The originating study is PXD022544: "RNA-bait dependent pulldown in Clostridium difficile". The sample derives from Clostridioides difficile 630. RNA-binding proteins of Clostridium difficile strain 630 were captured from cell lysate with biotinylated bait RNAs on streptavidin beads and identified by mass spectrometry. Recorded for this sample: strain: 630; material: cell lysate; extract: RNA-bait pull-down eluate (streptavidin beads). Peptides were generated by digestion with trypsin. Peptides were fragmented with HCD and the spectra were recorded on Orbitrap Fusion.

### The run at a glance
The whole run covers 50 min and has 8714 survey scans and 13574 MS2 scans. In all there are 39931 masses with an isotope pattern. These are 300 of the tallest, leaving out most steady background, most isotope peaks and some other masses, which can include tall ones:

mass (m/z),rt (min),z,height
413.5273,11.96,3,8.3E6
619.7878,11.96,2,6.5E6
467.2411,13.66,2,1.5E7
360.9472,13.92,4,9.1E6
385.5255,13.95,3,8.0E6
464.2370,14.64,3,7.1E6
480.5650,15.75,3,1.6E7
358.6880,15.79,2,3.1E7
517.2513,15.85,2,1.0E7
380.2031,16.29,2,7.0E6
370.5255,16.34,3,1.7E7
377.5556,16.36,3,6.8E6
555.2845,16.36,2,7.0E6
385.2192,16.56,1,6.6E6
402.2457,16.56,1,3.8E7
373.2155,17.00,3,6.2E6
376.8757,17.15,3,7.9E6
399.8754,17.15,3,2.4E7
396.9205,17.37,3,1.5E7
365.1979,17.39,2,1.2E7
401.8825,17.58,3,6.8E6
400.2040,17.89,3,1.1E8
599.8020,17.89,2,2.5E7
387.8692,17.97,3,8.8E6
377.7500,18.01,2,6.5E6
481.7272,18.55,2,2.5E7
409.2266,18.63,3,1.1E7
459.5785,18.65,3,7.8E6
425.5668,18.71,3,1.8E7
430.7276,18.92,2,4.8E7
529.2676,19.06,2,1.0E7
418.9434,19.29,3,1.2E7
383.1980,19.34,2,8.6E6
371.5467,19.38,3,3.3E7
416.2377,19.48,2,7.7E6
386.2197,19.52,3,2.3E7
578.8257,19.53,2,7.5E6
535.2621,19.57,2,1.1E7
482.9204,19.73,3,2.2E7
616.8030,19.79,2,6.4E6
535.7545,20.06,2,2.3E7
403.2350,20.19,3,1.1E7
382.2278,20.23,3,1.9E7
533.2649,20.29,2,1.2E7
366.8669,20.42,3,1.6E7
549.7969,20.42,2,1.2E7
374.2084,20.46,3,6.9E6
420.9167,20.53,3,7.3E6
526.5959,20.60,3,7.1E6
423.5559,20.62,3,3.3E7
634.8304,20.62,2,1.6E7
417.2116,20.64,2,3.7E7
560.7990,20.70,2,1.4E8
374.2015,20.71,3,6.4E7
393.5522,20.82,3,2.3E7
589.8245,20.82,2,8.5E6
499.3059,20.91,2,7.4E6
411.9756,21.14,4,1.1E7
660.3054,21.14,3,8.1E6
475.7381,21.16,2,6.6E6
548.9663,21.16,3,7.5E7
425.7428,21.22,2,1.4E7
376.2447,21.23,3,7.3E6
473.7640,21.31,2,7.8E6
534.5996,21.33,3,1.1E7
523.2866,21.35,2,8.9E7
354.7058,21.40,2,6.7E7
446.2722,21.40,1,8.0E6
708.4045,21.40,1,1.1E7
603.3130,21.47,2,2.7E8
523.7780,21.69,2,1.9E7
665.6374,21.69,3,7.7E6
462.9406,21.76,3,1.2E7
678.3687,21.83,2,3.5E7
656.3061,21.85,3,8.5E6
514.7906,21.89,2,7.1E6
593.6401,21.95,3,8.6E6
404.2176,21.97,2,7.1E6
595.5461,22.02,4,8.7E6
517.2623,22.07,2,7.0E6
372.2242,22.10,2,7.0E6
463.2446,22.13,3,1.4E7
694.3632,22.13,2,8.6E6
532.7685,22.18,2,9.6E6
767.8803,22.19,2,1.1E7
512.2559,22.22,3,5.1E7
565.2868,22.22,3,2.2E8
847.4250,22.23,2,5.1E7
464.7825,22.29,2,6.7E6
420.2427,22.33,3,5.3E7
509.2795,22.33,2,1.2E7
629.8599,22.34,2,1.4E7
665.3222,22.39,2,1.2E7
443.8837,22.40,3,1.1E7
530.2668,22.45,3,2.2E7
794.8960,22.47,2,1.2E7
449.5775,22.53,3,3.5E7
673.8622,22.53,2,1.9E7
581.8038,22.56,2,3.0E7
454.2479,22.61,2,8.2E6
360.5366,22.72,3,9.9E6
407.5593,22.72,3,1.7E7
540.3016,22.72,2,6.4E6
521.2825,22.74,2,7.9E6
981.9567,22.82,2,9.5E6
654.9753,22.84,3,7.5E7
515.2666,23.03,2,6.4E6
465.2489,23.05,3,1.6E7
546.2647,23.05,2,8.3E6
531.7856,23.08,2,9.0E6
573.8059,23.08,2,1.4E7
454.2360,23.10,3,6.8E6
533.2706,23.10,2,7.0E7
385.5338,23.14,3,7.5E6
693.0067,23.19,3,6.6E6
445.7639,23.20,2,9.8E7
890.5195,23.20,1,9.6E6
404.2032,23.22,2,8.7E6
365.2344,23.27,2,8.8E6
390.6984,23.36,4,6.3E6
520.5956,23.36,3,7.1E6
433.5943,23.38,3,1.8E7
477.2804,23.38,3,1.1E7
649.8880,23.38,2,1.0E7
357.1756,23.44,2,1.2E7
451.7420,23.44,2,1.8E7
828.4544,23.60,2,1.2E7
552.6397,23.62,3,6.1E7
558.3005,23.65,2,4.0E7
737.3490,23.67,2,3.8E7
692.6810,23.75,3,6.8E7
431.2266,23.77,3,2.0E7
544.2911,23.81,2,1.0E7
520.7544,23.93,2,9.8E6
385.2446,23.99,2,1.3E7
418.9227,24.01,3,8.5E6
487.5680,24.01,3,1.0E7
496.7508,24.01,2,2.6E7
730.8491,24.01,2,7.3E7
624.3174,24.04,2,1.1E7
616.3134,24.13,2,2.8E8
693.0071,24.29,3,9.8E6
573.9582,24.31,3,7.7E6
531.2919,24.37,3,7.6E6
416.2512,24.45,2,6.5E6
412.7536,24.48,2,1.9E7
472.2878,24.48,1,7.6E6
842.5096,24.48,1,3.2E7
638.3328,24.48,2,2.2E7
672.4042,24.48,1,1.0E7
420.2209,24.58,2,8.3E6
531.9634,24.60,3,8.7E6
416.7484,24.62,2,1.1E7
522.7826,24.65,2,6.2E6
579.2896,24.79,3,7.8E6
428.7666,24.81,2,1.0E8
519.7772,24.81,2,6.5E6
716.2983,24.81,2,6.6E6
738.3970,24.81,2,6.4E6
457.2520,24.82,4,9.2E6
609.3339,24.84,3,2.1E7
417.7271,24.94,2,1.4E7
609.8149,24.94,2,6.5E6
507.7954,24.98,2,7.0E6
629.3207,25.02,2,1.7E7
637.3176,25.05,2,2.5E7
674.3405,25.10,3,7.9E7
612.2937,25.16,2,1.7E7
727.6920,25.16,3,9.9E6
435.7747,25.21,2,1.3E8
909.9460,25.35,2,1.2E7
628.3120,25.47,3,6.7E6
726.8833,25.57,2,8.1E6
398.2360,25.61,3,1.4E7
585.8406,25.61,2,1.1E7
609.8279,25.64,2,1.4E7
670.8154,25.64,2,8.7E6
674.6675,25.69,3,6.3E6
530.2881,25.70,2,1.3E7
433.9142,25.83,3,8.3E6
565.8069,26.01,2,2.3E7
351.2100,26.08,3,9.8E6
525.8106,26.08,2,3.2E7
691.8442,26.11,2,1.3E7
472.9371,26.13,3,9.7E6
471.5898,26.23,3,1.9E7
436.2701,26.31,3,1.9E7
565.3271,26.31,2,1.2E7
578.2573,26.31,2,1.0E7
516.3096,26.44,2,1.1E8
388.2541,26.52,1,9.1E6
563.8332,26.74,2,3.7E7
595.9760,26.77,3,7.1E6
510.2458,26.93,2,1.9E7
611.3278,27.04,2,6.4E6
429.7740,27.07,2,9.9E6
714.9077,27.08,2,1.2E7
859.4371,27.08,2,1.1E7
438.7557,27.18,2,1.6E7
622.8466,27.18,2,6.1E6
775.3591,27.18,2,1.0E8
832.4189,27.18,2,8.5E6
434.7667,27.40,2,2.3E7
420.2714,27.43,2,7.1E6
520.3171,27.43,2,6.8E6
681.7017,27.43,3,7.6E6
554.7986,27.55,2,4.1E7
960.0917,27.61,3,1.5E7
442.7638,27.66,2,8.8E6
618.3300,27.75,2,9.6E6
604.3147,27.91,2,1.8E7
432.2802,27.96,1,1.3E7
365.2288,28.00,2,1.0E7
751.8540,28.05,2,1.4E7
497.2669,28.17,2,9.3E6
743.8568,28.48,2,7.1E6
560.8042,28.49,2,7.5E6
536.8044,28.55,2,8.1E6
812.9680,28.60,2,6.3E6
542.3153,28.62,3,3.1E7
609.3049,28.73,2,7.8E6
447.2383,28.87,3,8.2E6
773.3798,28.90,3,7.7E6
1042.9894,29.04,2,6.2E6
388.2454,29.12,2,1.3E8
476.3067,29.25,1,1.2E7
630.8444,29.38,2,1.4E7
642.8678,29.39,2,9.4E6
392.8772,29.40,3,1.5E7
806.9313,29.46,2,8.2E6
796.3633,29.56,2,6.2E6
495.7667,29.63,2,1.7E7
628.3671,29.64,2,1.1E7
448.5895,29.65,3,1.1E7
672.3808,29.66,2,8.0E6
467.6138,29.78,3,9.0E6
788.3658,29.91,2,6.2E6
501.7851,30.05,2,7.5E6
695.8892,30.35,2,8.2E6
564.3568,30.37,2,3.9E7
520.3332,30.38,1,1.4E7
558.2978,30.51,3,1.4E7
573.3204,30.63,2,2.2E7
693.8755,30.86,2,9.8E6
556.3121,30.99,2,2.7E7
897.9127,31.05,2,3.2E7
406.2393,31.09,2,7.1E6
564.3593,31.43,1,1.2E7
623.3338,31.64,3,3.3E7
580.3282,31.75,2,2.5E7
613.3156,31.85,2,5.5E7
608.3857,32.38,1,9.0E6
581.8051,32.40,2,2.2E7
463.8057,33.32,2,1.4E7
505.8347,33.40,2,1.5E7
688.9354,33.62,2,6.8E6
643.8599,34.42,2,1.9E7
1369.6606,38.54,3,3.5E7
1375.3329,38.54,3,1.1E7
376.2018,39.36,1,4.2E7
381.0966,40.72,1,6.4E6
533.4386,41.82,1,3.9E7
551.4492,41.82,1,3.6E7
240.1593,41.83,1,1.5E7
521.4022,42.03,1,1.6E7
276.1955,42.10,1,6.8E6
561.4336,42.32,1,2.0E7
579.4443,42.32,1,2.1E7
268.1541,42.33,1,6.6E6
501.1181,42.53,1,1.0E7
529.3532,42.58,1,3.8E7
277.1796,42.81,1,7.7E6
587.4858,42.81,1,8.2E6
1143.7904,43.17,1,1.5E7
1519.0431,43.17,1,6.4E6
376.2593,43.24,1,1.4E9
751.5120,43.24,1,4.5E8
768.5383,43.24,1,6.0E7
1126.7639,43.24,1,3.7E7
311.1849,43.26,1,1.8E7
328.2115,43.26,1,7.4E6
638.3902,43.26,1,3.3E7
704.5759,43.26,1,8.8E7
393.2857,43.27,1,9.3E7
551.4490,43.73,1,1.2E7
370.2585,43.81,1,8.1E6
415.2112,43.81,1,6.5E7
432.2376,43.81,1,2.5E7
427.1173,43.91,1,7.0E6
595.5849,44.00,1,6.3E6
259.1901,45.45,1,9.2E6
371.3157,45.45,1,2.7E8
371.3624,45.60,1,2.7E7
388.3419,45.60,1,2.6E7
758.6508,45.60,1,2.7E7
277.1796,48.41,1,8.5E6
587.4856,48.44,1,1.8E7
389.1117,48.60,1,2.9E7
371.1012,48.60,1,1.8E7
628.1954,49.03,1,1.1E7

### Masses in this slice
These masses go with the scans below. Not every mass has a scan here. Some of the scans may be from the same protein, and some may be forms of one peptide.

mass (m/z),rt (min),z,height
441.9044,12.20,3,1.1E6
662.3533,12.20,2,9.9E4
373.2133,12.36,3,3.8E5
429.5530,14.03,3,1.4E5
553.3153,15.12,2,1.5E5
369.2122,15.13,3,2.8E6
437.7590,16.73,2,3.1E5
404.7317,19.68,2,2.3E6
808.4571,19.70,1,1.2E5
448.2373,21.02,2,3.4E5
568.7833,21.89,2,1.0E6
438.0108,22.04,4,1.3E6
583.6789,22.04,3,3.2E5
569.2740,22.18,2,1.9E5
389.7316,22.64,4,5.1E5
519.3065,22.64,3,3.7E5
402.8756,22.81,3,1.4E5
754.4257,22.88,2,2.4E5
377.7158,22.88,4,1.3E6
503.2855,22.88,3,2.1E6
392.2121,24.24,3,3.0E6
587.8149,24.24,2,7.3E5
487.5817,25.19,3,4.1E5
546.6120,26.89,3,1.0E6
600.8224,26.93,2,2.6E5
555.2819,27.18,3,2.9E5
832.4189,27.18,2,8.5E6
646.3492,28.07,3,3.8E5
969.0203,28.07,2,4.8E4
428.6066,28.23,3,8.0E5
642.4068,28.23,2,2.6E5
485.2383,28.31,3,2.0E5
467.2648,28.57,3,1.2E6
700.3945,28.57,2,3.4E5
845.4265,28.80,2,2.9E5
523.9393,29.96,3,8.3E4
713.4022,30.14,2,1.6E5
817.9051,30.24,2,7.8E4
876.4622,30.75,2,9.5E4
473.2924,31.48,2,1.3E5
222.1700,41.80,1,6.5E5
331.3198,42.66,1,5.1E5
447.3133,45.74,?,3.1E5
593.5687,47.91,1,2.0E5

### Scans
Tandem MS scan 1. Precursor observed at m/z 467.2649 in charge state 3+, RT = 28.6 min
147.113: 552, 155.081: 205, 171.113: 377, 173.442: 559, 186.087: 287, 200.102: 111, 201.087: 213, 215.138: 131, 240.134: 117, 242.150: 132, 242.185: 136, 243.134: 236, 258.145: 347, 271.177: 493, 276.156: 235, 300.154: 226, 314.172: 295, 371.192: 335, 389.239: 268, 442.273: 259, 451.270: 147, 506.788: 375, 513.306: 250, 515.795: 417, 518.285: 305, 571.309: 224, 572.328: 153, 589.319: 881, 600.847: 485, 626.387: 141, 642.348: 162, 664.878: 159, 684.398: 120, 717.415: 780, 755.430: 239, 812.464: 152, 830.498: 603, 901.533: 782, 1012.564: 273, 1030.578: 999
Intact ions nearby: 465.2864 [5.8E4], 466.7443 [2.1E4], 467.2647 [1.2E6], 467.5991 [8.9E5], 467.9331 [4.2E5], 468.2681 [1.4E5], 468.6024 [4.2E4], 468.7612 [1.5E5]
Best candidate: AGAGIEALKAELEK (99%)
Marked peaks: {"147.11": "y1", "276.16": "y2", "389.24": "y3", "518.29": "y4", "589.32": "y5", "717.42": "y6", "830.50": "y7", "901.53": "y8", "451.27": "y8²⁺", "1030.58": "y9", "515.80": "y9²⁺", "572.33": "y10²⁺", "600.85": "y11²⁺", "664.88": "y13²⁺", "200.10": "b3", "258.15": "y2-H2O", "571.31": "y5-H2O", "442.27": "y8-H2O²⁺", "1012.56": "y9-H2O", "506.79": "y9-H2O²⁺", "171.11": "internal GI", "186.09": "internal GAG", "201.09": "internal EA", "215.14": "internal IE-CO", "242.15": "internal AGI", "242.19": "internal LK", "243.13": "internal IE", "300.15": "internal GIE", "314.17": "internal IEA", "371.19": "internal AGIE"}

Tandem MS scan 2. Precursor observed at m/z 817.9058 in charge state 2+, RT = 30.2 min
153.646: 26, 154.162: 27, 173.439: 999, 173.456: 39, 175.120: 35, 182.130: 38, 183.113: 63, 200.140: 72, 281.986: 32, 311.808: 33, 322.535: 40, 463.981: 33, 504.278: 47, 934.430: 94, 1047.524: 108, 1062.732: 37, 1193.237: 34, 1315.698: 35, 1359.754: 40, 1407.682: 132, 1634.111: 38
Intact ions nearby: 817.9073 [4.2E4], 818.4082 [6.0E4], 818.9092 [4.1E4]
Best candidate: QVSSSVLWEDSIER (90%)
Marked peaks: {"175.12": "y1", "504.28": "y4", "934.43": "y7", "1047.52": "y8", "1407.68": "y12", "200.14": "a2"}

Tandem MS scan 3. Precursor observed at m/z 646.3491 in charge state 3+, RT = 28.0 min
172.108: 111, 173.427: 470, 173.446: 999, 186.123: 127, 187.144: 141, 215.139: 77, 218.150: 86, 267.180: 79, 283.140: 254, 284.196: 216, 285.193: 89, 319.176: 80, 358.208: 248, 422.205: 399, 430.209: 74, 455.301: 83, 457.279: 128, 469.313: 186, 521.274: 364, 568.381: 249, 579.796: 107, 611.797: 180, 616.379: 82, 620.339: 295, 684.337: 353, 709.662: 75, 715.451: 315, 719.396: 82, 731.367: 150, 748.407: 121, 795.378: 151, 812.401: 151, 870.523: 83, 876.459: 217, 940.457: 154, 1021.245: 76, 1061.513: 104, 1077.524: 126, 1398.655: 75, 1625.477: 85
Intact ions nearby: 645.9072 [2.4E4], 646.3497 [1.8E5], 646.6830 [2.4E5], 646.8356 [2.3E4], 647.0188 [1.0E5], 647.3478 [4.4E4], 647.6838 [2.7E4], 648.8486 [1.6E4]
Best candidate: GKVALVFPGQGAQYVGM[Oxidation]AK (99%)
Marked peaks: {"218.15": "y2", "422.21": "y4", "521.27": "y5", "684.34": "y6", "812.40": "y7", "940.46": "y9", "611.80": "y12²⁺", "876.46": "y17²⁺", "186.12": "b2", "285.19": "b3", "469.31": "b5", "568.38": "b6", "715.45": "b7", "358.21": "y4-CH4SO", "457.28": "y5-CH4SO", "620.34": "y6-CH4SO", "579.80": "y12-CH4SO²⁺", "267.18": "b3-H2O", "283.14": "internal PGQ", "284.20": "internal VAL", "430.21": "internal FPGQ"}

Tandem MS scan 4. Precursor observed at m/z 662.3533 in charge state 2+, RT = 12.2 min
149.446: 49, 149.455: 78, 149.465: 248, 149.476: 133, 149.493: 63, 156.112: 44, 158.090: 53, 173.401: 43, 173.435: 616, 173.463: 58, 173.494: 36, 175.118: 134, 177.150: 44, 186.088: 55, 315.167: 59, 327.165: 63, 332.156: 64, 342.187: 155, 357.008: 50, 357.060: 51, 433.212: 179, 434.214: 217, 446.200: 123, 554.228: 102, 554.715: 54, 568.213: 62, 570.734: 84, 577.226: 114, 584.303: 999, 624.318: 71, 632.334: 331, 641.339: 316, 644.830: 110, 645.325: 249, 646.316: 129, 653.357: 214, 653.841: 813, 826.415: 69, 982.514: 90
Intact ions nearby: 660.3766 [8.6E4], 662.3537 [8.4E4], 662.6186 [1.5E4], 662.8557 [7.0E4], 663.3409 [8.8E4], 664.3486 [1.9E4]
Best candidate: GQRPQGGSRPQR (90%)
Marked peaks: {"175.12": "y1", "982.51": "y9", "186.09": "b2", "342.19": "b3", "624.32": "b6", "158.09": "a2", "653.84": "p-NH3²⁺"}

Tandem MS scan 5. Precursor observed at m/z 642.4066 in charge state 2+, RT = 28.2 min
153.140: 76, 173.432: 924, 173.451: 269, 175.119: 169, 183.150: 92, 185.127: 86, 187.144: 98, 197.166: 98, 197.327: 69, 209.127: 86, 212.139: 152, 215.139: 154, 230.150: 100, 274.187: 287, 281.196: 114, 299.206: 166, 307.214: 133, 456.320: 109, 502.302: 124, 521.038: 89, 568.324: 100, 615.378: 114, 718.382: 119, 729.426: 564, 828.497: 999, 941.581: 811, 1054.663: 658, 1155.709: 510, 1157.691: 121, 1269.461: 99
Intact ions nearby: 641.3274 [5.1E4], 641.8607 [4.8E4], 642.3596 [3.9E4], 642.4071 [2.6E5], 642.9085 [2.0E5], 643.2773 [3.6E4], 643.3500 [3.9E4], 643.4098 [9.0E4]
Best candidate: KTIIVNIVEVR (99%)
Marked peaks: {"175.12": "y1", "274.19": "y2", "502.30": "y4", "615.38": "y5", "729.43": "y6", "828.50": "y7", "941.58": "y8", "1054.66": "y9", "1155.71": "y10", "230.15": "b2", "456.32": "b4", "212.14": "b2-H2O", "187.14": "internal TI-CO", "215.14": "internal TI"}

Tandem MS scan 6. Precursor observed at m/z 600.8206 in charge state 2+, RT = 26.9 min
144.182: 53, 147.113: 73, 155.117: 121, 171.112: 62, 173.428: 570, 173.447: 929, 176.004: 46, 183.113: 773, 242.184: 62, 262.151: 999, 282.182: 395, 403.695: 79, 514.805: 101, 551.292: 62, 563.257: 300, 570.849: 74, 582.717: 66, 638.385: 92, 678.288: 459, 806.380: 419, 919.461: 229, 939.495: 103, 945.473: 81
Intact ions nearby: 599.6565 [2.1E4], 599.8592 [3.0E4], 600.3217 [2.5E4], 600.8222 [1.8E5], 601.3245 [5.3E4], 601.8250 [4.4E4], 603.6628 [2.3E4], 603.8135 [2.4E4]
Best candidate: [Delta:H(2)C(2)]-VGVIKDWDSR (75%); or something unlisted (25%)
Marked peaks: {"262.15": "y2", "563.26": "y4", "678.29": "y5", "806.38": "y6", "403.70": "y6²⁺", "919.46": "y7", "183.11": "b2", "282.18": "b3", "638.39": "b6", "939.50": "b8", "155.12": "a2", "242.18": "internal IK"}

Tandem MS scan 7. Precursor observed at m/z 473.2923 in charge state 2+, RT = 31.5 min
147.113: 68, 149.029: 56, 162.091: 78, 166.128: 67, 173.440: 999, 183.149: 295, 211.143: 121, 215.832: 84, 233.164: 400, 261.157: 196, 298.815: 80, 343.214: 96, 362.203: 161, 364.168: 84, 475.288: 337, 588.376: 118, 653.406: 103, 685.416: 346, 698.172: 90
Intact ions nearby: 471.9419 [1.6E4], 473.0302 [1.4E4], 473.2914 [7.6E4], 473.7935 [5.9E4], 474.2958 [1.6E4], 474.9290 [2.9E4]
Best candidate: LFPILTNK (99%)
Marked peaks: {"147.11": "y1", "362.20": "y3", "475.29": "y4", "588.38": "y5", "343.21": "y6²⁺", "261.16": "b2", "685.42": "b6", "233.16": "a2", "183.15": "internal PI-CO", "211.14": "internal PI"}

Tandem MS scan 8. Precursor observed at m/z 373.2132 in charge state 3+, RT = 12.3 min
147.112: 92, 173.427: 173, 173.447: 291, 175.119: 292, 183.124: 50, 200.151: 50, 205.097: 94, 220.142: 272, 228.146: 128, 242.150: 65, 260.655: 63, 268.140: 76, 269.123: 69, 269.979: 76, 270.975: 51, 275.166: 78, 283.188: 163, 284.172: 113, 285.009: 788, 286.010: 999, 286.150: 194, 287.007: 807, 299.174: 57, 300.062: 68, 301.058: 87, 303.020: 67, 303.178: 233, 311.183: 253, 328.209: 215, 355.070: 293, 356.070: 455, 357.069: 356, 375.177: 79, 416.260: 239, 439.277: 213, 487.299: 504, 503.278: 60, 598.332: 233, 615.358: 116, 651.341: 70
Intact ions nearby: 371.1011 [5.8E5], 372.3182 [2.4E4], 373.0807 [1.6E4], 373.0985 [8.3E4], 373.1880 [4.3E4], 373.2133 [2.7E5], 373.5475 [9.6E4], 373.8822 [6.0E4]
Best candidate: RAM[Oxidation]KQAIQR (99%)
Marked peaks: {"175.12": "y1", "303.18": "y2", "416.26": "y3", "487.30": "y4", "615.36": "y5", "228.15": "b2", "375.18": "b3", "503.28": "b4", "286.15": "y2-NH3", "598.33": "y5-NH3", "311.18": "b3-CH4SO", "439.28": "b4-CH4SO", "200.15": "a2"}

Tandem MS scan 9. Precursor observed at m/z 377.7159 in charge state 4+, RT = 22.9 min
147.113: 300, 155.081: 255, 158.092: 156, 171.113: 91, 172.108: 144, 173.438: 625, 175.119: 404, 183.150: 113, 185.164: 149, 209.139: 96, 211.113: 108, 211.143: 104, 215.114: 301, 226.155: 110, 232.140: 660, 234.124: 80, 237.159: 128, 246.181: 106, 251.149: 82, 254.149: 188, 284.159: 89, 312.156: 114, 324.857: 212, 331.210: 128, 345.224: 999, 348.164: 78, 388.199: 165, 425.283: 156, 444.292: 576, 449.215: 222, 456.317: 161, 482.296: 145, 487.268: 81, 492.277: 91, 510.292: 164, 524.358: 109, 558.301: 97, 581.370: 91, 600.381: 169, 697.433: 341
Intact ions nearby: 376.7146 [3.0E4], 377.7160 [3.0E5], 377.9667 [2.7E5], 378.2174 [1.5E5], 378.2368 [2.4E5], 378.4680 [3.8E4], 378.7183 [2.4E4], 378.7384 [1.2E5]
Best candidate: M[Oxidation]DLHVAKPGVVIGR (90%)
Marked peaks: {"175.12": "y1", "232.14": "y2", "345.22": "y3", "444.29": "y4", "600.38": "y6", "697.43": "y7", "158.09": "y1-NH3", "215.11": "y2-NH3", "312.16": "b3-CH4SO", "449.22": "b4-CH4SO", "155.08": "internal PG", "171.11": "internal VA", "226.16": "internal KP", "251.15": "internal LH", "254.15": "internal PGV"}

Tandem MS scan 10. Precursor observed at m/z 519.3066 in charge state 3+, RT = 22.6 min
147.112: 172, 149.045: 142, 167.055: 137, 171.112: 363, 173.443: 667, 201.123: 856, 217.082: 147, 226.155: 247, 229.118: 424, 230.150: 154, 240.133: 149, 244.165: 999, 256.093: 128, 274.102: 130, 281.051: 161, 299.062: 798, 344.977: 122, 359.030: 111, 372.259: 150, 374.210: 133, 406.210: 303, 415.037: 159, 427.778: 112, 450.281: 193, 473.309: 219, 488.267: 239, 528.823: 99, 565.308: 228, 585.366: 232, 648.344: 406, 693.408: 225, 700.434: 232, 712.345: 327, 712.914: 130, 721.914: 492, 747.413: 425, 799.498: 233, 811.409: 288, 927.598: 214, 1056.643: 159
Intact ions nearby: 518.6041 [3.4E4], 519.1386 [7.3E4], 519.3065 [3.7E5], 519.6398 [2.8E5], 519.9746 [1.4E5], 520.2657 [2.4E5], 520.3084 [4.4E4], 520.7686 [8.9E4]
Best candidate: LGSELEKVNITKPK (99%)
Marked peaks: {"147.11": "y1", "244.17": "y2", "372.26": "y3", "473.31": "y4", "700.43": "y6", "799.50": "y7", "927.60": "y8", "1056.64": "y9", "528.82": "y9²⁺", "585.37": "y10²⁺", "693.41": "y12²⁺", "721.91": "y13²⁺", "171.11": "b2", "226.16": "y2-H2O", "712.91": "y13-H2O²⁺", "240.13": "b3-H2O", "230.15": "a3", "256.09": "internal GSE-H2O", "274.10": "internal GSE"}

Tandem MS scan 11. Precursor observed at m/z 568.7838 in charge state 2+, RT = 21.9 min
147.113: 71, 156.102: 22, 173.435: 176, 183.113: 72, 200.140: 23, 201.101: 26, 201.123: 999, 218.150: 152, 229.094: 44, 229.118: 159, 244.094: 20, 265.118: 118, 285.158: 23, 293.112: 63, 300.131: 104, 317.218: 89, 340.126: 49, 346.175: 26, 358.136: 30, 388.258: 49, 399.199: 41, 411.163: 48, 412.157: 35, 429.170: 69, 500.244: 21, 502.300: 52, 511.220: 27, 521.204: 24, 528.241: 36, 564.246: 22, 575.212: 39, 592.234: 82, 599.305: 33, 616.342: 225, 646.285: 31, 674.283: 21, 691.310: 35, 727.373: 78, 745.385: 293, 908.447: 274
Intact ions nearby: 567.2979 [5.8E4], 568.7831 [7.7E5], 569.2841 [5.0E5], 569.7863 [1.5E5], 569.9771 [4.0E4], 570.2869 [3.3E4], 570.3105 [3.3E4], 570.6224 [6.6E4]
Best candidate: DLYENNAVAK (99%)
Marked peaks: {"147.11": "y1", "218.15": "y2", "317.22": "y3", "388.26": "y4", "502.30": "y5", "616.34": "y6", "745.39": "y7", "908.45": "y8", "229.12": "b2", "200.14": "y2-H2O", "727.37": "y7-H2O", "201.12": "a2", "229.09": "internal NN", "244.09": "internal EN", "265.12": "internal YE-CO", "285.16": "internal NAV", "293.11": "internal YE", "300.13": "internal NNA", "340.13": "internal ENN-H2O", "358.14": "internal ENN", "399.20": "internal NNAV", "429.17": "internal ENNA"}

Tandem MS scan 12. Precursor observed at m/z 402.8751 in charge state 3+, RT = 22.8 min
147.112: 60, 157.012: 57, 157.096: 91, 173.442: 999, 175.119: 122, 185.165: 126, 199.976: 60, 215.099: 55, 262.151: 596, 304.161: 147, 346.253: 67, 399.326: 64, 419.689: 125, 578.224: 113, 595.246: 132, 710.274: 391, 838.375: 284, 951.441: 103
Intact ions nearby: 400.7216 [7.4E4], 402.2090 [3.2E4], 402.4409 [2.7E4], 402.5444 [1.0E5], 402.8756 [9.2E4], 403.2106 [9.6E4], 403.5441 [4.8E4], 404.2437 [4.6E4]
Best candidate: VGVIKDW[Dioxidation]DSR (90%)
Marked peaks: {"175.12": "y1", "262.15": "y2", "595.25": "y4", "710.27": "y5", "838.38": "y6", "419.69": "y6²⁺", "951.44": "y7", "157.10": "b2", "578.22": "y4-NH3"}

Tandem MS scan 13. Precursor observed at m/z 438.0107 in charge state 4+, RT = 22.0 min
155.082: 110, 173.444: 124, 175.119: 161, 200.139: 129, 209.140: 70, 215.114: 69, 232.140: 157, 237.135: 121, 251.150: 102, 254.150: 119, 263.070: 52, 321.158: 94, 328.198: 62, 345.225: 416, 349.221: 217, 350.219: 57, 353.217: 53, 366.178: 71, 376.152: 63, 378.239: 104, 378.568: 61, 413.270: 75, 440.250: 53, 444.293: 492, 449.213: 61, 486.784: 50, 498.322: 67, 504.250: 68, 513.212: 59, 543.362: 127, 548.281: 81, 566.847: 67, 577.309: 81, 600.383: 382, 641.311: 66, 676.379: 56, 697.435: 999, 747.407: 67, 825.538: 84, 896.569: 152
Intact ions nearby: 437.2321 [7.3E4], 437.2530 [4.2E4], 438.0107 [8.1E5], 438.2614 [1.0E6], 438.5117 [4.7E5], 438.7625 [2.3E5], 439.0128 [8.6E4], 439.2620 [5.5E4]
Relative to scan 9, this peptide measures about 241.18 Da heavier. Shared peaks include that scan's y1, y2, y3, y4, y6 and y7.
Best candidate: IKM[Oxidation]DLHVAKPGVVIGR (99%)
Marked peaks: {"175.12": "y1", "232.14": "y2", "345.23": "y3", "444.29": "y4", "543.36": "y5", "600.38": "y6", "697.44": "y7", "349.22": "y7²⁺", "825.54": "y8", "413.27": "y8²⁺", "896.57": "y9", "498.32": "y10²⁺", "566.85": "y11²⁺", "378.24": "y11³⁺", "504.25": "b4", "215.11": "y2-NH3", "328.20": "y3-NH3", "440.25": "b4-CH4SO", "155.08": "internal PG", "200.14": "internal AK", "209.14": "internal HV-CO", "237.14": "internal HV", "251.15": "internal LH", "254.15": "internal PGV", "263.07": "internal M[Oxidation]D", "350.22": "internal LHV", "353.22": "internal PGVV", "366.18": "internal DLH", "376.15": "internal M[Oxidation]DL", "513.21": "internal M[Oxidation]DLH"}

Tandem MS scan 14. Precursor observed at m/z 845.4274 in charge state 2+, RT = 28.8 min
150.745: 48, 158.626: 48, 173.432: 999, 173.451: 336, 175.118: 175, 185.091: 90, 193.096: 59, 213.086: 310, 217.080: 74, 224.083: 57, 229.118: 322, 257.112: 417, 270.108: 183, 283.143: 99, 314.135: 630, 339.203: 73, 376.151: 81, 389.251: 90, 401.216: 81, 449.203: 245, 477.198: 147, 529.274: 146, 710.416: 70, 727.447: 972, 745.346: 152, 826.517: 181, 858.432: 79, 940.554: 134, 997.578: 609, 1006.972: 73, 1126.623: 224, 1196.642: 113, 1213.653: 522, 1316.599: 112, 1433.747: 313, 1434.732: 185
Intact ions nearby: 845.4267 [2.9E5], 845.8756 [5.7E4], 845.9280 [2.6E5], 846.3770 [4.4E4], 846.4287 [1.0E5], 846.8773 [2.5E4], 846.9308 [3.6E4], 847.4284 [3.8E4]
Best candidate: [Delta:H(2)C(2)]-TEGYSEGNVPLQTLR (85%); or something unlisted (15%)
Marked peaks: {"175.12": "y1", "389.25": "y3", "727.45": "y6", "826.52": "y7", "940.55": "y8", "997.58": "y9", "1126.62": "y10", "1213.65": "y11", "1433.75": "y13", "257.11": "b2", "314.14": "b3", "477.20": "b4", "710.42": "y6-NH3", "1196.64": "y11-NH3", "229.12": "a2", "449.20": "a4", "217.08": "internal SE", "339.20": "internal PLQ"}

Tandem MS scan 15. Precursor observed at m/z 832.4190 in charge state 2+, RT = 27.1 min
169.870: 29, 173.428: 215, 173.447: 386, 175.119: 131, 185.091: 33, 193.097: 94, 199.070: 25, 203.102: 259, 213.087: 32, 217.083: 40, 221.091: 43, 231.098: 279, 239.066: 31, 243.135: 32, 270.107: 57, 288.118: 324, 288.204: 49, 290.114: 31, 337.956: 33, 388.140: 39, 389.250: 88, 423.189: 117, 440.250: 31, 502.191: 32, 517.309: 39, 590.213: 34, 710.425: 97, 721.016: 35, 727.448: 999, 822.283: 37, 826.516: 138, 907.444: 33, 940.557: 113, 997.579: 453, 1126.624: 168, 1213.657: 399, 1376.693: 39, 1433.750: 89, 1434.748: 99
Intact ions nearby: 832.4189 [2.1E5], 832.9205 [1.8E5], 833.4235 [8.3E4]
Relative to scan 14, the neutral mass is about 26.02 Da lighter. Shared peaks include that scan's y3, y6, y7, y8, y9, y10, y11 and y13. Moved by the same mass: scan 14's b2 to 231.10, b3 to 288.12.
Best candidate: TEGYSEGNVPLQTLR (99%)
Marked peaks: {"175.12": "y1", "288.20": "y2", "389.25": "y3", "517.31": "y4", "727.45": "y6", "826.52": "y7", "940.56": "y8", "997.58": "y9", "1126.62": "y10", "1213.66": "y11", "1433.75": "y13", "231.10": "b2", "288.12": "b3", "710.43": "y6-NH3", "213.09": "b2-H2O", "270.11": "b3-H2O", "203.10": "a2", "193.10": "internal GY-CO", "199.07": "internal SE-H2O", "217.08": "internal SE", "221.09": "internal GY", "440.25": "internal PLQT", "1434.75": "y13+i"}

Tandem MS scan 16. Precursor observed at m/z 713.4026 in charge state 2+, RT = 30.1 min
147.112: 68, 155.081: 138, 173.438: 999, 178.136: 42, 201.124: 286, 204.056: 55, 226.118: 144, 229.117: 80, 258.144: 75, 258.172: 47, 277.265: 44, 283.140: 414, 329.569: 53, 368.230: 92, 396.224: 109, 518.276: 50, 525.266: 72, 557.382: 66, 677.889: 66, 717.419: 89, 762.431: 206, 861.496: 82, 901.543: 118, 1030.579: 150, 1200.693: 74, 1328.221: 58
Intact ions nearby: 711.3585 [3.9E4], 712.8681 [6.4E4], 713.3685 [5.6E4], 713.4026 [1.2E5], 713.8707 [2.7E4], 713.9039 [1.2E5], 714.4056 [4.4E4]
Against scan 1, the neutral mass is about 26.02 Da heavier. The peaks in common include that scan's y1, y4, y6, y8 and y9. Shifted by that mass: scan 1's b3 to 226.12.
Best candidate: [Delta:H(2)C(2)]-AGAGIEALKAELEK (85%); or something unlisted (15%)
Marked peaks: {"147.11": "y1", "518.28": "y4", "717.42": "y6", "901.54": "y8", "1030.58": "y9", "1200.69": "y11", "155.08": "b2", "226.12": "b3", "283.14": "b4", "396.22": "b5", "525.27": "b6", "258.14": "y2-H2O", "368.23": "a5"}

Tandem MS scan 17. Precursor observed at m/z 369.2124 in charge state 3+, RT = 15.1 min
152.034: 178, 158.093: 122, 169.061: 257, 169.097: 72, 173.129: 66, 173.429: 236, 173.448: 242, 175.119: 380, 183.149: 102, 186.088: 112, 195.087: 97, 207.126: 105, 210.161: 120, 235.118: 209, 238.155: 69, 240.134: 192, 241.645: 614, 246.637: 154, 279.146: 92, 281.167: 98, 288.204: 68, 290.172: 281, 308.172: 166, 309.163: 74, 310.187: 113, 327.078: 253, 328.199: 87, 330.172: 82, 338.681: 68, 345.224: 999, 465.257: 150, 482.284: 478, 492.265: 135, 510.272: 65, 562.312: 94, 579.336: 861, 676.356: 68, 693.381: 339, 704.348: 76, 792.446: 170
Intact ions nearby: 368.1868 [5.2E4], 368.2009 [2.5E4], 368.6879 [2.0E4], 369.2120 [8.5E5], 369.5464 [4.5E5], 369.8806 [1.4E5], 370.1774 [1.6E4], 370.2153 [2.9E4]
Best candidate: GQKVNPHGLR (99%)
Marked peaks: {"175.12": "y1", "288.20": "y2", "345.22": "y3", "482.28": "y4", "241.65": "y4²⁺", "579.34": "y5", "290.17": "y5²⁺", "693.38": "y6", "792.45": "y7", "186.09": "b2", "328.20": "y3-NH3", "465.26": "y4-NH3", "562.31": "y5-NH3", "676.36": "y6-NH3", "338.68": "y6-NH3²⁺", "169.06": "b2-NH3", "510.27": "b5-NH3", "158.09": "a2", "195.09": "internal HG", "207.13": "internal PH-CO", "235.12": "internal PH", "308.17": "internal HGL"}

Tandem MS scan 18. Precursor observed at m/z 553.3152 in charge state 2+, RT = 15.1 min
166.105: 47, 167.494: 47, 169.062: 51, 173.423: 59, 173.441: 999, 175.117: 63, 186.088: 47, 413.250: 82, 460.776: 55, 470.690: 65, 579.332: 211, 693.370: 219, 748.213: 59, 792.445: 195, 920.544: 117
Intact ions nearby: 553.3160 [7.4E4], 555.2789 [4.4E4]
The same neutral mass as scan 17, in a different charge state and at about the same time. Recurring here: scan 17's b2, y1, y5, y6 and y7.
Best candidate: GQKVNPHGLR (99%)
Marked peaks: {"175.12": "y1", "579.33": "y5", "693.37": "y6", "792.45": "y7", "920.54": "y8", "460.78": "y8²⁺", "186.09": "b2", "413.25": "b4", "169.06": "b2-NH3"}

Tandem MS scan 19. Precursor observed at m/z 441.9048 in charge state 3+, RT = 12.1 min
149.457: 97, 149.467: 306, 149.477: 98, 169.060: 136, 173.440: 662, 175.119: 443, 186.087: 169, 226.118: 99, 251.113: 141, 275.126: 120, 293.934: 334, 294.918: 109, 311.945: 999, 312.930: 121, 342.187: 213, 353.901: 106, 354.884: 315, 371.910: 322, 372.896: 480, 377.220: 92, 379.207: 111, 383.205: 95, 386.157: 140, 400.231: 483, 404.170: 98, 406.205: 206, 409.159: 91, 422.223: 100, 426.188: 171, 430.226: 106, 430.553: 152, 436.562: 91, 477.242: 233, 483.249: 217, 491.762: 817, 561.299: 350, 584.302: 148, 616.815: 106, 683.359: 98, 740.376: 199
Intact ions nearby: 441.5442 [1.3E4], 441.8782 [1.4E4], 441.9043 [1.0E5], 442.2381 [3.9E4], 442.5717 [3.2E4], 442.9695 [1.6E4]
The same neutral mass as scan 4, in a different charge state and at about the same time. Shared peaks include that scan's b2, b3 and y1.
Best candidate: GQRPQGGSRPQR (90%)
Marked peaks: {"175.12": "y1", "400.23": "y3", "379.21": "y7²⁺", "491.76": "y9²⁺", "186.09": "b2", "342.19": "b3", "383.21": "y3-NH3", "683.36": "y6-NH3", "740.38": "y7-NH3", "483.25": "y9-NH3²⁺", "561.30": "y10-NH3²⁺", "169.06": "b2-NH3"}

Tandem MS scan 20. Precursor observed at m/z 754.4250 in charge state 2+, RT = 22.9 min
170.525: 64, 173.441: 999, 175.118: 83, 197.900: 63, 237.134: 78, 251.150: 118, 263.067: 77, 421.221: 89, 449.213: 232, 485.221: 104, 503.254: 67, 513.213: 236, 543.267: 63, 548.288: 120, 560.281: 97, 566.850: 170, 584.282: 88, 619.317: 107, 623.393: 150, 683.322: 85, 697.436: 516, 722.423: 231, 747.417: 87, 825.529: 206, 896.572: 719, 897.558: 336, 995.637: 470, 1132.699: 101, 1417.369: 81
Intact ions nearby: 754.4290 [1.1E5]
Relative to scan 13, this peptide measures about 241.18 Da lighter. Shared peaks include that scan's y1, y7, y8, y9 and y11²⁺. Shifted by that mass: scan 13's b4 to 263.07 (b2 here).
Best candidate: M[Oxidation]DLHVAKPGVVIGR (99%)
Marked peaks: {"175.12": "y1", "697.44": "y7", "825.53": "y8", "896.57": "y9", "995.64": "y10", "1132.70": "y11", "566.85": "y11²⁺", "623.39": "y12²⁺", "263.07": "b2", "513.21": "b4", "683.32": "b6", "449.21": "b4-CH4SO", "619.32": "b6-CH4SO", "747.42": "b7-CH4SO", "485.22": "a4", "722.42": "p-CH4SO²⁺", "237.13": "internal HV", "251.15": "internal LH"}

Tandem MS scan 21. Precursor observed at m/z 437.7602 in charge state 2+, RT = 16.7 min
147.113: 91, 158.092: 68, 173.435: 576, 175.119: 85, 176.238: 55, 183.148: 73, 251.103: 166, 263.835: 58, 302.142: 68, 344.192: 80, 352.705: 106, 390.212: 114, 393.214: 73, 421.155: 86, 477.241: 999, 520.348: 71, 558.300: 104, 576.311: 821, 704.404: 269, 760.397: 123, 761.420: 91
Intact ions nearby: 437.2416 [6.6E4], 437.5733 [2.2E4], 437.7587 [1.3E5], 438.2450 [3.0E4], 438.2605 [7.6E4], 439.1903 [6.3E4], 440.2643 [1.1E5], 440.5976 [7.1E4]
Best candidate: GIKVSASGR (99%)
Marked peaks: {"175.12": "y1", "390.21": "y4", "477.24": "y5", "576.31": "y6", "704.40": "y7", "352.71": "y7²⁺", "158.09": "y1-NH3", "302.14": "y3-NH3", "558.30": "y6-H2O", "344.19": "y7-NH3²⁺"}

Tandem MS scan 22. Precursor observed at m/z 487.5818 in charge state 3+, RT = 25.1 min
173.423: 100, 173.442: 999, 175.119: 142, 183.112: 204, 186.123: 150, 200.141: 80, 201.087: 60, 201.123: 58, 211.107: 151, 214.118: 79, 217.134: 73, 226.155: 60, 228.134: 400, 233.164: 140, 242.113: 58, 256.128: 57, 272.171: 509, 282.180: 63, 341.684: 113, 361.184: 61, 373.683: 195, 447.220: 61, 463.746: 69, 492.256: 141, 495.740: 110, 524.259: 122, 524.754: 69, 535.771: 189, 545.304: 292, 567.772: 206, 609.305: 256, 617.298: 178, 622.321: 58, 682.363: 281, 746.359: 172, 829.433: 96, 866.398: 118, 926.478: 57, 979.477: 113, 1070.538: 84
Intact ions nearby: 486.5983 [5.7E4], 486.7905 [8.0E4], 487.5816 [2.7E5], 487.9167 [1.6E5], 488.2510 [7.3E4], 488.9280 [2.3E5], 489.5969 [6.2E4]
Best candidate: LNVSGPFHSSM[Oxidation]LR (99%)
Marked peaks: {"175.12": "y1", "609.31": "y5", "746.36": "y6", "373.68": "y6²⁺", "447.22": "y7²⁺", "495.74": "y8²⁺", "524.26": "y9²⁺", "567.77": "y10²⁺", "617.30": "y11²⁺", "228.13": "b2", "545.30": "y5-CH4SO", "682.36": "y6-CH4SO", "341.68": "y6-CH4SO²⁺", "829.43": "y7-CH4SO", "926.48": "y8-CH4SO", "463.75": "y8-CH4SO²⁺", "492.26": "y9-CH4SO²⁺", "1070.54": "y10-CH4SO", "535.77": "y10-CH4SO²⁺", "211.11": "b2-NH3", "200.14": "a2", "242.11": "internal SGP"}

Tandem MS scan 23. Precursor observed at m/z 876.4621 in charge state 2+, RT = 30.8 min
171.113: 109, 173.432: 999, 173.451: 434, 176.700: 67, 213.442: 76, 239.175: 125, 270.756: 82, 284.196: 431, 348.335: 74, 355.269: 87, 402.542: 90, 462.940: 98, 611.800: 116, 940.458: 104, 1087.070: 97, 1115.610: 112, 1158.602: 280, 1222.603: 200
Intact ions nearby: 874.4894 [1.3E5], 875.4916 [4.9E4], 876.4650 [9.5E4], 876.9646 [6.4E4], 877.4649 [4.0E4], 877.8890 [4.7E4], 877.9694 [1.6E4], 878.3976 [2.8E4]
Against scan 3, this peptide measures about 185.12 Da lighter. Shared peaks include that scan's y9 and y12²⁺. Shifted by that mass: scan 3's b5 to 284.20 (b3 here).
Best candidate: VALVFPGQGAQYVGM[Oxidation]AK (90%)
Marked peaks: {"940.46": "y9", "1222.60": "y12", "611.80": "y12²⁺", "171.11": "b2", "284.20": "b3"}

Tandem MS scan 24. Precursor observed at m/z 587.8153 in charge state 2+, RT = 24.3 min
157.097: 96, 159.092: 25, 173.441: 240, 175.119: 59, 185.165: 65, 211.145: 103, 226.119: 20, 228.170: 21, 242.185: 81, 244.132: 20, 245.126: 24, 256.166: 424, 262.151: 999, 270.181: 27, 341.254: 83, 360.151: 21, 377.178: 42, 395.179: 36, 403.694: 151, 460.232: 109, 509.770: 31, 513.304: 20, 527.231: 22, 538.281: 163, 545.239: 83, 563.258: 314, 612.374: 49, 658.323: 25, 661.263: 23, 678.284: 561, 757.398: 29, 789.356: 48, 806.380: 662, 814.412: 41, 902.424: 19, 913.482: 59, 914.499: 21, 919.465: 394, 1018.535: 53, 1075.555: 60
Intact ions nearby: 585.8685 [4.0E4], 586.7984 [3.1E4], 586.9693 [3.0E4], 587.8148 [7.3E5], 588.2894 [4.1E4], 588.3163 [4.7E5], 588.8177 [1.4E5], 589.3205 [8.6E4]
Against scan 12, this peptide measures about 31.99 Da lighter. The peaks in common include that scan's b2, y1 and y2. Shifted by that mass, divided by the ion's charge: scan 12's y4 to 563.26, y5 to 678.28, y6 to 806.38, y6²⁺ to 403.69, y7 to 919.47.
Best candidate: VGVIKDWDSR (99%)
Marked peaks: {"175.12": "y1", "262.15": "y2", "377.18": "y3", "563.26": "y4", "678.28": "y5", "806.38": "y6", "403.69": "y6²⁺", "919.47": "y7", "460.23": "y7²⁺", "1018.54": "y8", "509.77": "y8²⁺", "1075.56": "y9", "538.28": "y9²⁺", "157.10": "b2", "256.17": "b3", "612.37": "b6", "913.48": "b8", "245.13": "y2-NH3", "360.15": "y3-NH3", "661.26": "y5-NH3", "789.36": "y6-NH3", "395.18": "y6-NH3²⁺", "228.17": "a3", "242.19": "internal IK", "244.13": "internal KD", "270.18": "internal GVI", "341.25": "internal VIK", "545.24": "internal KDWD", "159.09": "immonium W"}

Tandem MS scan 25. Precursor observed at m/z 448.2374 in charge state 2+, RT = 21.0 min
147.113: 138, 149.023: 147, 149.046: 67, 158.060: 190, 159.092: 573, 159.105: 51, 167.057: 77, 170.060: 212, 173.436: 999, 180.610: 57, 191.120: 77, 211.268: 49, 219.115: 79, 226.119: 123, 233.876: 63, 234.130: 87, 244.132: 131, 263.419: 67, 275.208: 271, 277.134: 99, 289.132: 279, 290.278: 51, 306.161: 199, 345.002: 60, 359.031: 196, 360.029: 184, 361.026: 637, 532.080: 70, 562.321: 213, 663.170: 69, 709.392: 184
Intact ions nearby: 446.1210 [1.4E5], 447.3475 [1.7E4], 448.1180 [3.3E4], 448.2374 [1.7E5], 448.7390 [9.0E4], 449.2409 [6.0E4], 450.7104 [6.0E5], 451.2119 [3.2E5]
Best candidate: WFATDKK (70%); or something unlisted (30%)
Marked peaks: {"147.11": "y1", "275.21": "y2", "562.32": "y5", "709.39": "y6", "306.16": "a2", "159.09": "immonium W"}

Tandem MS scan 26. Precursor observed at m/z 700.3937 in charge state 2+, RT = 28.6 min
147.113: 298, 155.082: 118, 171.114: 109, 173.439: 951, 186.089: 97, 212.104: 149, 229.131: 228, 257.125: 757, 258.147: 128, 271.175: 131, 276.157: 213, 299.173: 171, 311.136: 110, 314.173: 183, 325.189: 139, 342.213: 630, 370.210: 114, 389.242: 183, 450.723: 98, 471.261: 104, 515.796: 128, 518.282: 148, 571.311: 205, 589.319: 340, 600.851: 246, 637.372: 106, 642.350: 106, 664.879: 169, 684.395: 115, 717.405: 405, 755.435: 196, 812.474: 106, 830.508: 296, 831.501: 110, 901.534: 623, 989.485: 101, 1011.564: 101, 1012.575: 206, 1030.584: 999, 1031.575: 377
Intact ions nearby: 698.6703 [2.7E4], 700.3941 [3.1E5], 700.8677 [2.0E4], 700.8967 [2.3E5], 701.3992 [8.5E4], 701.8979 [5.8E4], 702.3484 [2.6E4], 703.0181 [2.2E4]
The same neutral mass as scan 1, at another charge and at about the same time. Recurring here: scan 1's y5, y6, y7, y8, y9, y9²⁺, y11²⁺ and y13²⁺.
Best candidate: AGAGIEALKAELEK (99%)
Marked peaks: {"147.11": "y1", "276.16": "y2", "389.24": "y3", "518.28": "y4", "589.32": "y5", "717.41": "y6", "830.51": "y7", "901.53": "y8", "1030.58": "y9", "515.80": "y9²⁺", "600.85": "y11²⁺", "664.88": "y13²⁺", "257.13": "b4", "370.21": "b5", "1011.56": "b11", "258.15": "y2-H2O", "571.31": "y5-H2O", "812.47": "y7-H2O", "1012.58": "y9-H2O", "229.13": "a4", "342.21": "a5", "171.11": "internal GI", "186.09": "internal GAG", "299.17": "internal GAGI", "314.17": "internal IEA"}

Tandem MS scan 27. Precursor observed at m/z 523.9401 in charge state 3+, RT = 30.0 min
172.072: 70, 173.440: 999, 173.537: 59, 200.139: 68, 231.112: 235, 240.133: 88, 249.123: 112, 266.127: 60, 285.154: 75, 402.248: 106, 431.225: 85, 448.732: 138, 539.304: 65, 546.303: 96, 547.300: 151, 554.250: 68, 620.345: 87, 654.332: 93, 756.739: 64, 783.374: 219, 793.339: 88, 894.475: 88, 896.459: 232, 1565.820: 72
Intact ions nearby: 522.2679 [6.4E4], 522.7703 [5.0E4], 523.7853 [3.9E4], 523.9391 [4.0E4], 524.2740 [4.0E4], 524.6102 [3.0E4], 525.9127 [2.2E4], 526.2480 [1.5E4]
Best candidate: EFGNLLLEDHNIR (90%)
Marked peaks: {"402.25": "y3", "539.30": "y4", "654.33": "y5", "783.37": "y6", "896.46": "y7", "448.73": "y7²⁺", "249.12": "a2", "285.15": "internal GNL"}

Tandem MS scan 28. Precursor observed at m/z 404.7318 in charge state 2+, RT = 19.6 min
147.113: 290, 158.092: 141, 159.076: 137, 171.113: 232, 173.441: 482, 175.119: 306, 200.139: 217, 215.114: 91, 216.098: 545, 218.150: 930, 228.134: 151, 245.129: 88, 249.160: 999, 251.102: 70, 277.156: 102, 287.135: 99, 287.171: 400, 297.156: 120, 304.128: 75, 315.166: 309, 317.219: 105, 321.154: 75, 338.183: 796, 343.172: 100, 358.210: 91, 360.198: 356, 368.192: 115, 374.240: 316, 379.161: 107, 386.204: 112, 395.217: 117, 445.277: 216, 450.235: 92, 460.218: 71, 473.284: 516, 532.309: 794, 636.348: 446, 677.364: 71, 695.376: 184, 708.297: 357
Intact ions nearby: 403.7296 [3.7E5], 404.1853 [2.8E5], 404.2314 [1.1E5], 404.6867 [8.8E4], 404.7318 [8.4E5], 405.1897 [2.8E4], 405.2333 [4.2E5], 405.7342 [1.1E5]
Best candidate: LYSAGVAK (99%)
Marked peaks: {"147.11": "y1", "218.15": "y2", "317.22": "y3", "374.24": "y4", "445.28": "y5", "532.31": "y6", "695.38": "y7", "277.16": "b2", "200.14": "y2-H2O", "677.36": "y7-H2O", "249.16": "a2", "216.10": "internal SAG", "228.13": "internal AGV", "315.17": "internal SAGV", "379.16": "internal YSAG"}

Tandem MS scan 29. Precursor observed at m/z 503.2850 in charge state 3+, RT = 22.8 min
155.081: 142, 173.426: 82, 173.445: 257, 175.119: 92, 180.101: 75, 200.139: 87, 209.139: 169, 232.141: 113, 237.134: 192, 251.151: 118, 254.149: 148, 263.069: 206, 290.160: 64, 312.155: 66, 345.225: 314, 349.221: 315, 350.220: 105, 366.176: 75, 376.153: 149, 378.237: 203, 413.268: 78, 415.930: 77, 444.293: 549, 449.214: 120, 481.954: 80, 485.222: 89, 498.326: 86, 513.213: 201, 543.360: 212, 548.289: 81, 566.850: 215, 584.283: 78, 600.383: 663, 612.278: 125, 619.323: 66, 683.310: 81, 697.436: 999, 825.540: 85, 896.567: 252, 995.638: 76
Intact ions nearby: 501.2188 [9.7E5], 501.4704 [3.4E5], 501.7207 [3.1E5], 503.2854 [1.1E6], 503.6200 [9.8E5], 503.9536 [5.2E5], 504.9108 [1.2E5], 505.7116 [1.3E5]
The same neutral mass as scan 9, in a different charge state and at about the same time. Recurring here: that scan's y1, y2, y3, y4, y6 and y7.
Best candidate: M[Oxidation]DLHVAKPGVVIGR (99%)
Marked peaks: {"175.12": "y1", "232.14": "y2", "345.23": "y3", "444.29": "y4", "543.36": "y5", "600.38": "y6", "697.44": "y7", "349.22": "y7²⁺", "413.27": "y8²⁺", "896.57": "y9", "995.64": "y10", "498.33": "y10²⁺", "566.85": "y11²⁺", "378.24": "y11³⁺", "415.93": "y12³⁺", "263.07": "b2", "376.15": "b3", "513.21": "b4", "612.28": "b5", "312.16": "b3-CH4SO", "449.21": "b4-CH4SO", "619.32": "b6-CH4SO", "584.28": "a5", "481.95": "p-CH4SO³⁺", "155.08": "internal PG", "200.14": "internal AK", "209.14": "internal HV-CO", "237.13": "internal HV", "251.15": "internal LH", "254.15": "internal PGV", "350.22": "internal LHV", "366.18": "internal DLH"}

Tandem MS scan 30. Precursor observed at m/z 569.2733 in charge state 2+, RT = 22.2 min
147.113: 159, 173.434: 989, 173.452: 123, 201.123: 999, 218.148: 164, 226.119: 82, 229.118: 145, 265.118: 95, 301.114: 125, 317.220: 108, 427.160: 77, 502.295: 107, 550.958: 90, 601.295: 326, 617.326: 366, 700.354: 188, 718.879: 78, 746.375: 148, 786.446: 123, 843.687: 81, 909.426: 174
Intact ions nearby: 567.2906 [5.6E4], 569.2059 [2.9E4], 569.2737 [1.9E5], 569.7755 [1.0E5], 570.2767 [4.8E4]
Against scan 11, the neutral mass is about 0.98 Da heavier. Recurring here: scan 11's b2, y1, y2, y3 and y5. Moved by the same mass: that scan's y6 to 617.33, y7 to 746.38, y8 to 909.43.
Best candidate: DLYEN[Deamidated]NAVAK (90%); or DLYENN[Deamidated]AVAK (10%)
The doubt is over which residue is modified.
Marked peaks for the leading candidate: {"147.11": "y1", "218.15": "y2", "317.22": "y3", "502.30": "y5", "617.33": "y6", "746.38": "y7", "909.43": "y8", "229.12": "b2", "201.12": "a2", "301.11": "internal N[Deamidated]NA"}

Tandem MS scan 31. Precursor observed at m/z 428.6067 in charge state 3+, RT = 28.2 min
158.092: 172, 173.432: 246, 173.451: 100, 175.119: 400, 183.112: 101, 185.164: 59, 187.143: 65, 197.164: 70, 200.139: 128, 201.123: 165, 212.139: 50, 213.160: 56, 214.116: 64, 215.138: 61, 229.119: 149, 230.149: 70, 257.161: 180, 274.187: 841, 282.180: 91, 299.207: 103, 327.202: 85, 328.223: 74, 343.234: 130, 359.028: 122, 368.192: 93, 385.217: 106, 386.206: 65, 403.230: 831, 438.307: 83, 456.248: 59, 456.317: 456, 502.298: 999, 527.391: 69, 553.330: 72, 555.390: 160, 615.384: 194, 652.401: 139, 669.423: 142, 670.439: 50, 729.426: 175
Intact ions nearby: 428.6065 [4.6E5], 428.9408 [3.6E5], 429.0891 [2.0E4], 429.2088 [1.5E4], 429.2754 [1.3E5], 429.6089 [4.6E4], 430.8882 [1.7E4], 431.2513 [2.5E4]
The same neutral mass as scan 5, in a different charge state and at about the same time. Recurring here: that scan's b2, b4, y1, y2, y4, y5 and y6.
Best candidate: KTIIVNIVEVR (99%)
Marked peaks: {"175.12": "y1", "274.19": "y2", "403.23": "y3", "502.30": "y4", "615.38": "y5", "729.43": "y6", "230.15": "b2", "343.23": "b3", "456.32": "b4", "555.39": "b5", "669.42": "b6", "158.09": "y1-NH3", "257.16": "y2-NH3", "385.22": "y3-H2O", "386.21": "y3-NH3", "212.14": "b2-H2O", "438.31": "b4-H2O", "652.40": "b6-NH3", "527.39": "a5", "185.16": "internal IV-CO", "187.14": "internal TI-CO", "201.12": "internal VE-CO", "213.16": "internal IV", "214.12": "internal VN", "215.14": "internal TI", "229.12": "internal VE", "327.20": "internal IVN", "328.22": "internal TII", "456.25": "internal NIVE"}

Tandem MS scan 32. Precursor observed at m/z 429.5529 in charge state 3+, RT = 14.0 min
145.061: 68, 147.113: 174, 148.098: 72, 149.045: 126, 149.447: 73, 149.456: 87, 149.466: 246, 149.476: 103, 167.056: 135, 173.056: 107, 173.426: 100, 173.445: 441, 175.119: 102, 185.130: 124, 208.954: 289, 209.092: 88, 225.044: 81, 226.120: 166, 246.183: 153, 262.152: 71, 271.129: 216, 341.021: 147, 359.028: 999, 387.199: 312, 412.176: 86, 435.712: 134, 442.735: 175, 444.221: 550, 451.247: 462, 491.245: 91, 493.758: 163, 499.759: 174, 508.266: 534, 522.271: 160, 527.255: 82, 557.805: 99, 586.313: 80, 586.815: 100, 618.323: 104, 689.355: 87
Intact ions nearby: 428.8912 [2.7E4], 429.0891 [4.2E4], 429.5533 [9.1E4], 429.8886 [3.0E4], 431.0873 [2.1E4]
Best candidate: DGVNPREESRK (99%)
Marked peaks: {"147.11": "y1", "451.25": "y7²⁺", "508.27": "y8²⁺", "557.81": "y9²⁺", "586.31": "y10²⁺", "173.06": "b2", "442.74": "y7-NH3²⁺", "499.76": "y8-NH3²⁺", "145.06": "a2", "586.82": "y10²⁺+i"}

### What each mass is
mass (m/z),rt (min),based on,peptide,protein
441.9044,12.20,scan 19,GQRPQGGSRPQR,rpsC
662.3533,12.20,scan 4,GQRPQGGSRPQR,rpsC
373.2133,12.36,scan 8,RAM[Oxidation]KQAIQR,rpsC
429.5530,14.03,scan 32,DGVNPREESRK,rpsC
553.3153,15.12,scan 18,GQKVNPHGLR,rpsC
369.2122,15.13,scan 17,GQKVNPHGLR,rpsC
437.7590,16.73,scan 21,GIKVSASGR,rpsC
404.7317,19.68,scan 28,LYSAGVAK,rpsC
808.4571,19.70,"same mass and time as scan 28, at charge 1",LYSAGVAK,rpsC
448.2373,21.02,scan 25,WFATDKK (uncertain),"rpsC, if the peptide is right"
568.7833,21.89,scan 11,DLYENNAVAK,fabD
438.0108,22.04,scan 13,IKM[Oxidation]DLHVAKPGVVIGR,rpsC
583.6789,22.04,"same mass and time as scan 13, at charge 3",IKM[Oxidation]DLHVAKPGVVIGR,rpsC
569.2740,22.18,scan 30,DLYEN[Deamidated]NAVAK (site uncertain),fabD
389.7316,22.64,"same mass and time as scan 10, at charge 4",LGSELEKVNITKPK,fabD
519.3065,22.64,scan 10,LGSELEKVNITKPK,fabD
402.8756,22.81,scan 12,VGVIKDW[Dioxidation]DSR,rpsC
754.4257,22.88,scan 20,M[Oxidation]DLHVAKPGVVIGR,rpsC
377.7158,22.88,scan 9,M[Oxidation]DLHVAKPGVVIGR,rpsC
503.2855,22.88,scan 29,M[Oxidation]DLHVAKPGVVIGR,rpsC
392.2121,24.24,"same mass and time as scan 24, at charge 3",VGVIKDWDSR,rpsC
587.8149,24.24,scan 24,VGVIKDWDSR,rpsC
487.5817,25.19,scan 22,LNVSGPFHSSM[Oxidation]LR,fabD
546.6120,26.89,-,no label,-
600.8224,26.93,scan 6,[Delta:H(2)C(2)]-VGVIKDWDSR (uncertain),"rpsC, if the peptide is right"
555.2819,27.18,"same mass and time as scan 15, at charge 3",TEGYSEGNVPLQTLR,rpsC
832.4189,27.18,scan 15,TEGYSEGNVPLQTLR,rpsC
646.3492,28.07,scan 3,GKVALVFPGQGAQYVGM[Oxidation]AK,fabD
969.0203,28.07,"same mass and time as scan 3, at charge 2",GKVALVFPGQGAQYVGM[Oxidation]AK,fabD
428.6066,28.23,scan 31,KTIIVNIVEVR,rpsC
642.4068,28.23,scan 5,KTIIVNIVEVR,rpsC
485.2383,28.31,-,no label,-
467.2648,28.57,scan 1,AGAGIEALKAELEK,rpsC
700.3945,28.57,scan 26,AGAGIEALKAELEK,rpsC
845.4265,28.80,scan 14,[Delta:H(2)C(2)]-TEGYSEGNVPLQTLR,rpsC
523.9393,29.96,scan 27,EFGNLLLEDHNIR,rpsC
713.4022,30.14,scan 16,[Delta:H(2)C(2)]-AGAGIEALKAELEK,rpsC
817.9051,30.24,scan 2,QVSSSVLWEDSIER,fabD
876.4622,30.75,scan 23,VALVFPGQGAQYVGM[Oxidation]AK,fabD
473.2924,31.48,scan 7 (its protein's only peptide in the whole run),LFPILTNK,Xanthine/uracil/thiamine/ascorbate permease family protein (Q188H4) (rests on one peptide)
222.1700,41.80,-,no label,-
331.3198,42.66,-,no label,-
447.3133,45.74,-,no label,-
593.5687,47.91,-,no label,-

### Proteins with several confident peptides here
- Scans 1, 4, 5, 8, 9, 12, 13, 14, 15, 16, 17, 18, 19, 20, 21, 24, 26, 27, 28, 29, 31 and 32: 13 peptides of Small ribosomal subunit protein uS3 (rpsC, Q18CG5). These scans cover residues 2-21, 29-41, 48-55, 65-94, 98-108, 133-141, 149-157, 166-180, 213-223 and 254-265 of its 271 residues. Scans 6 and 25 may belong here too.
- Scans 2, 3, 10, 11, 22, 23 and 30: 6 peptides of Malonyl CoA-acyl carrier protein transacylase (fabD, Q18B46). These scans cover residues 2-30, 193-205, 211-224 and 247-260 of its 316 residues.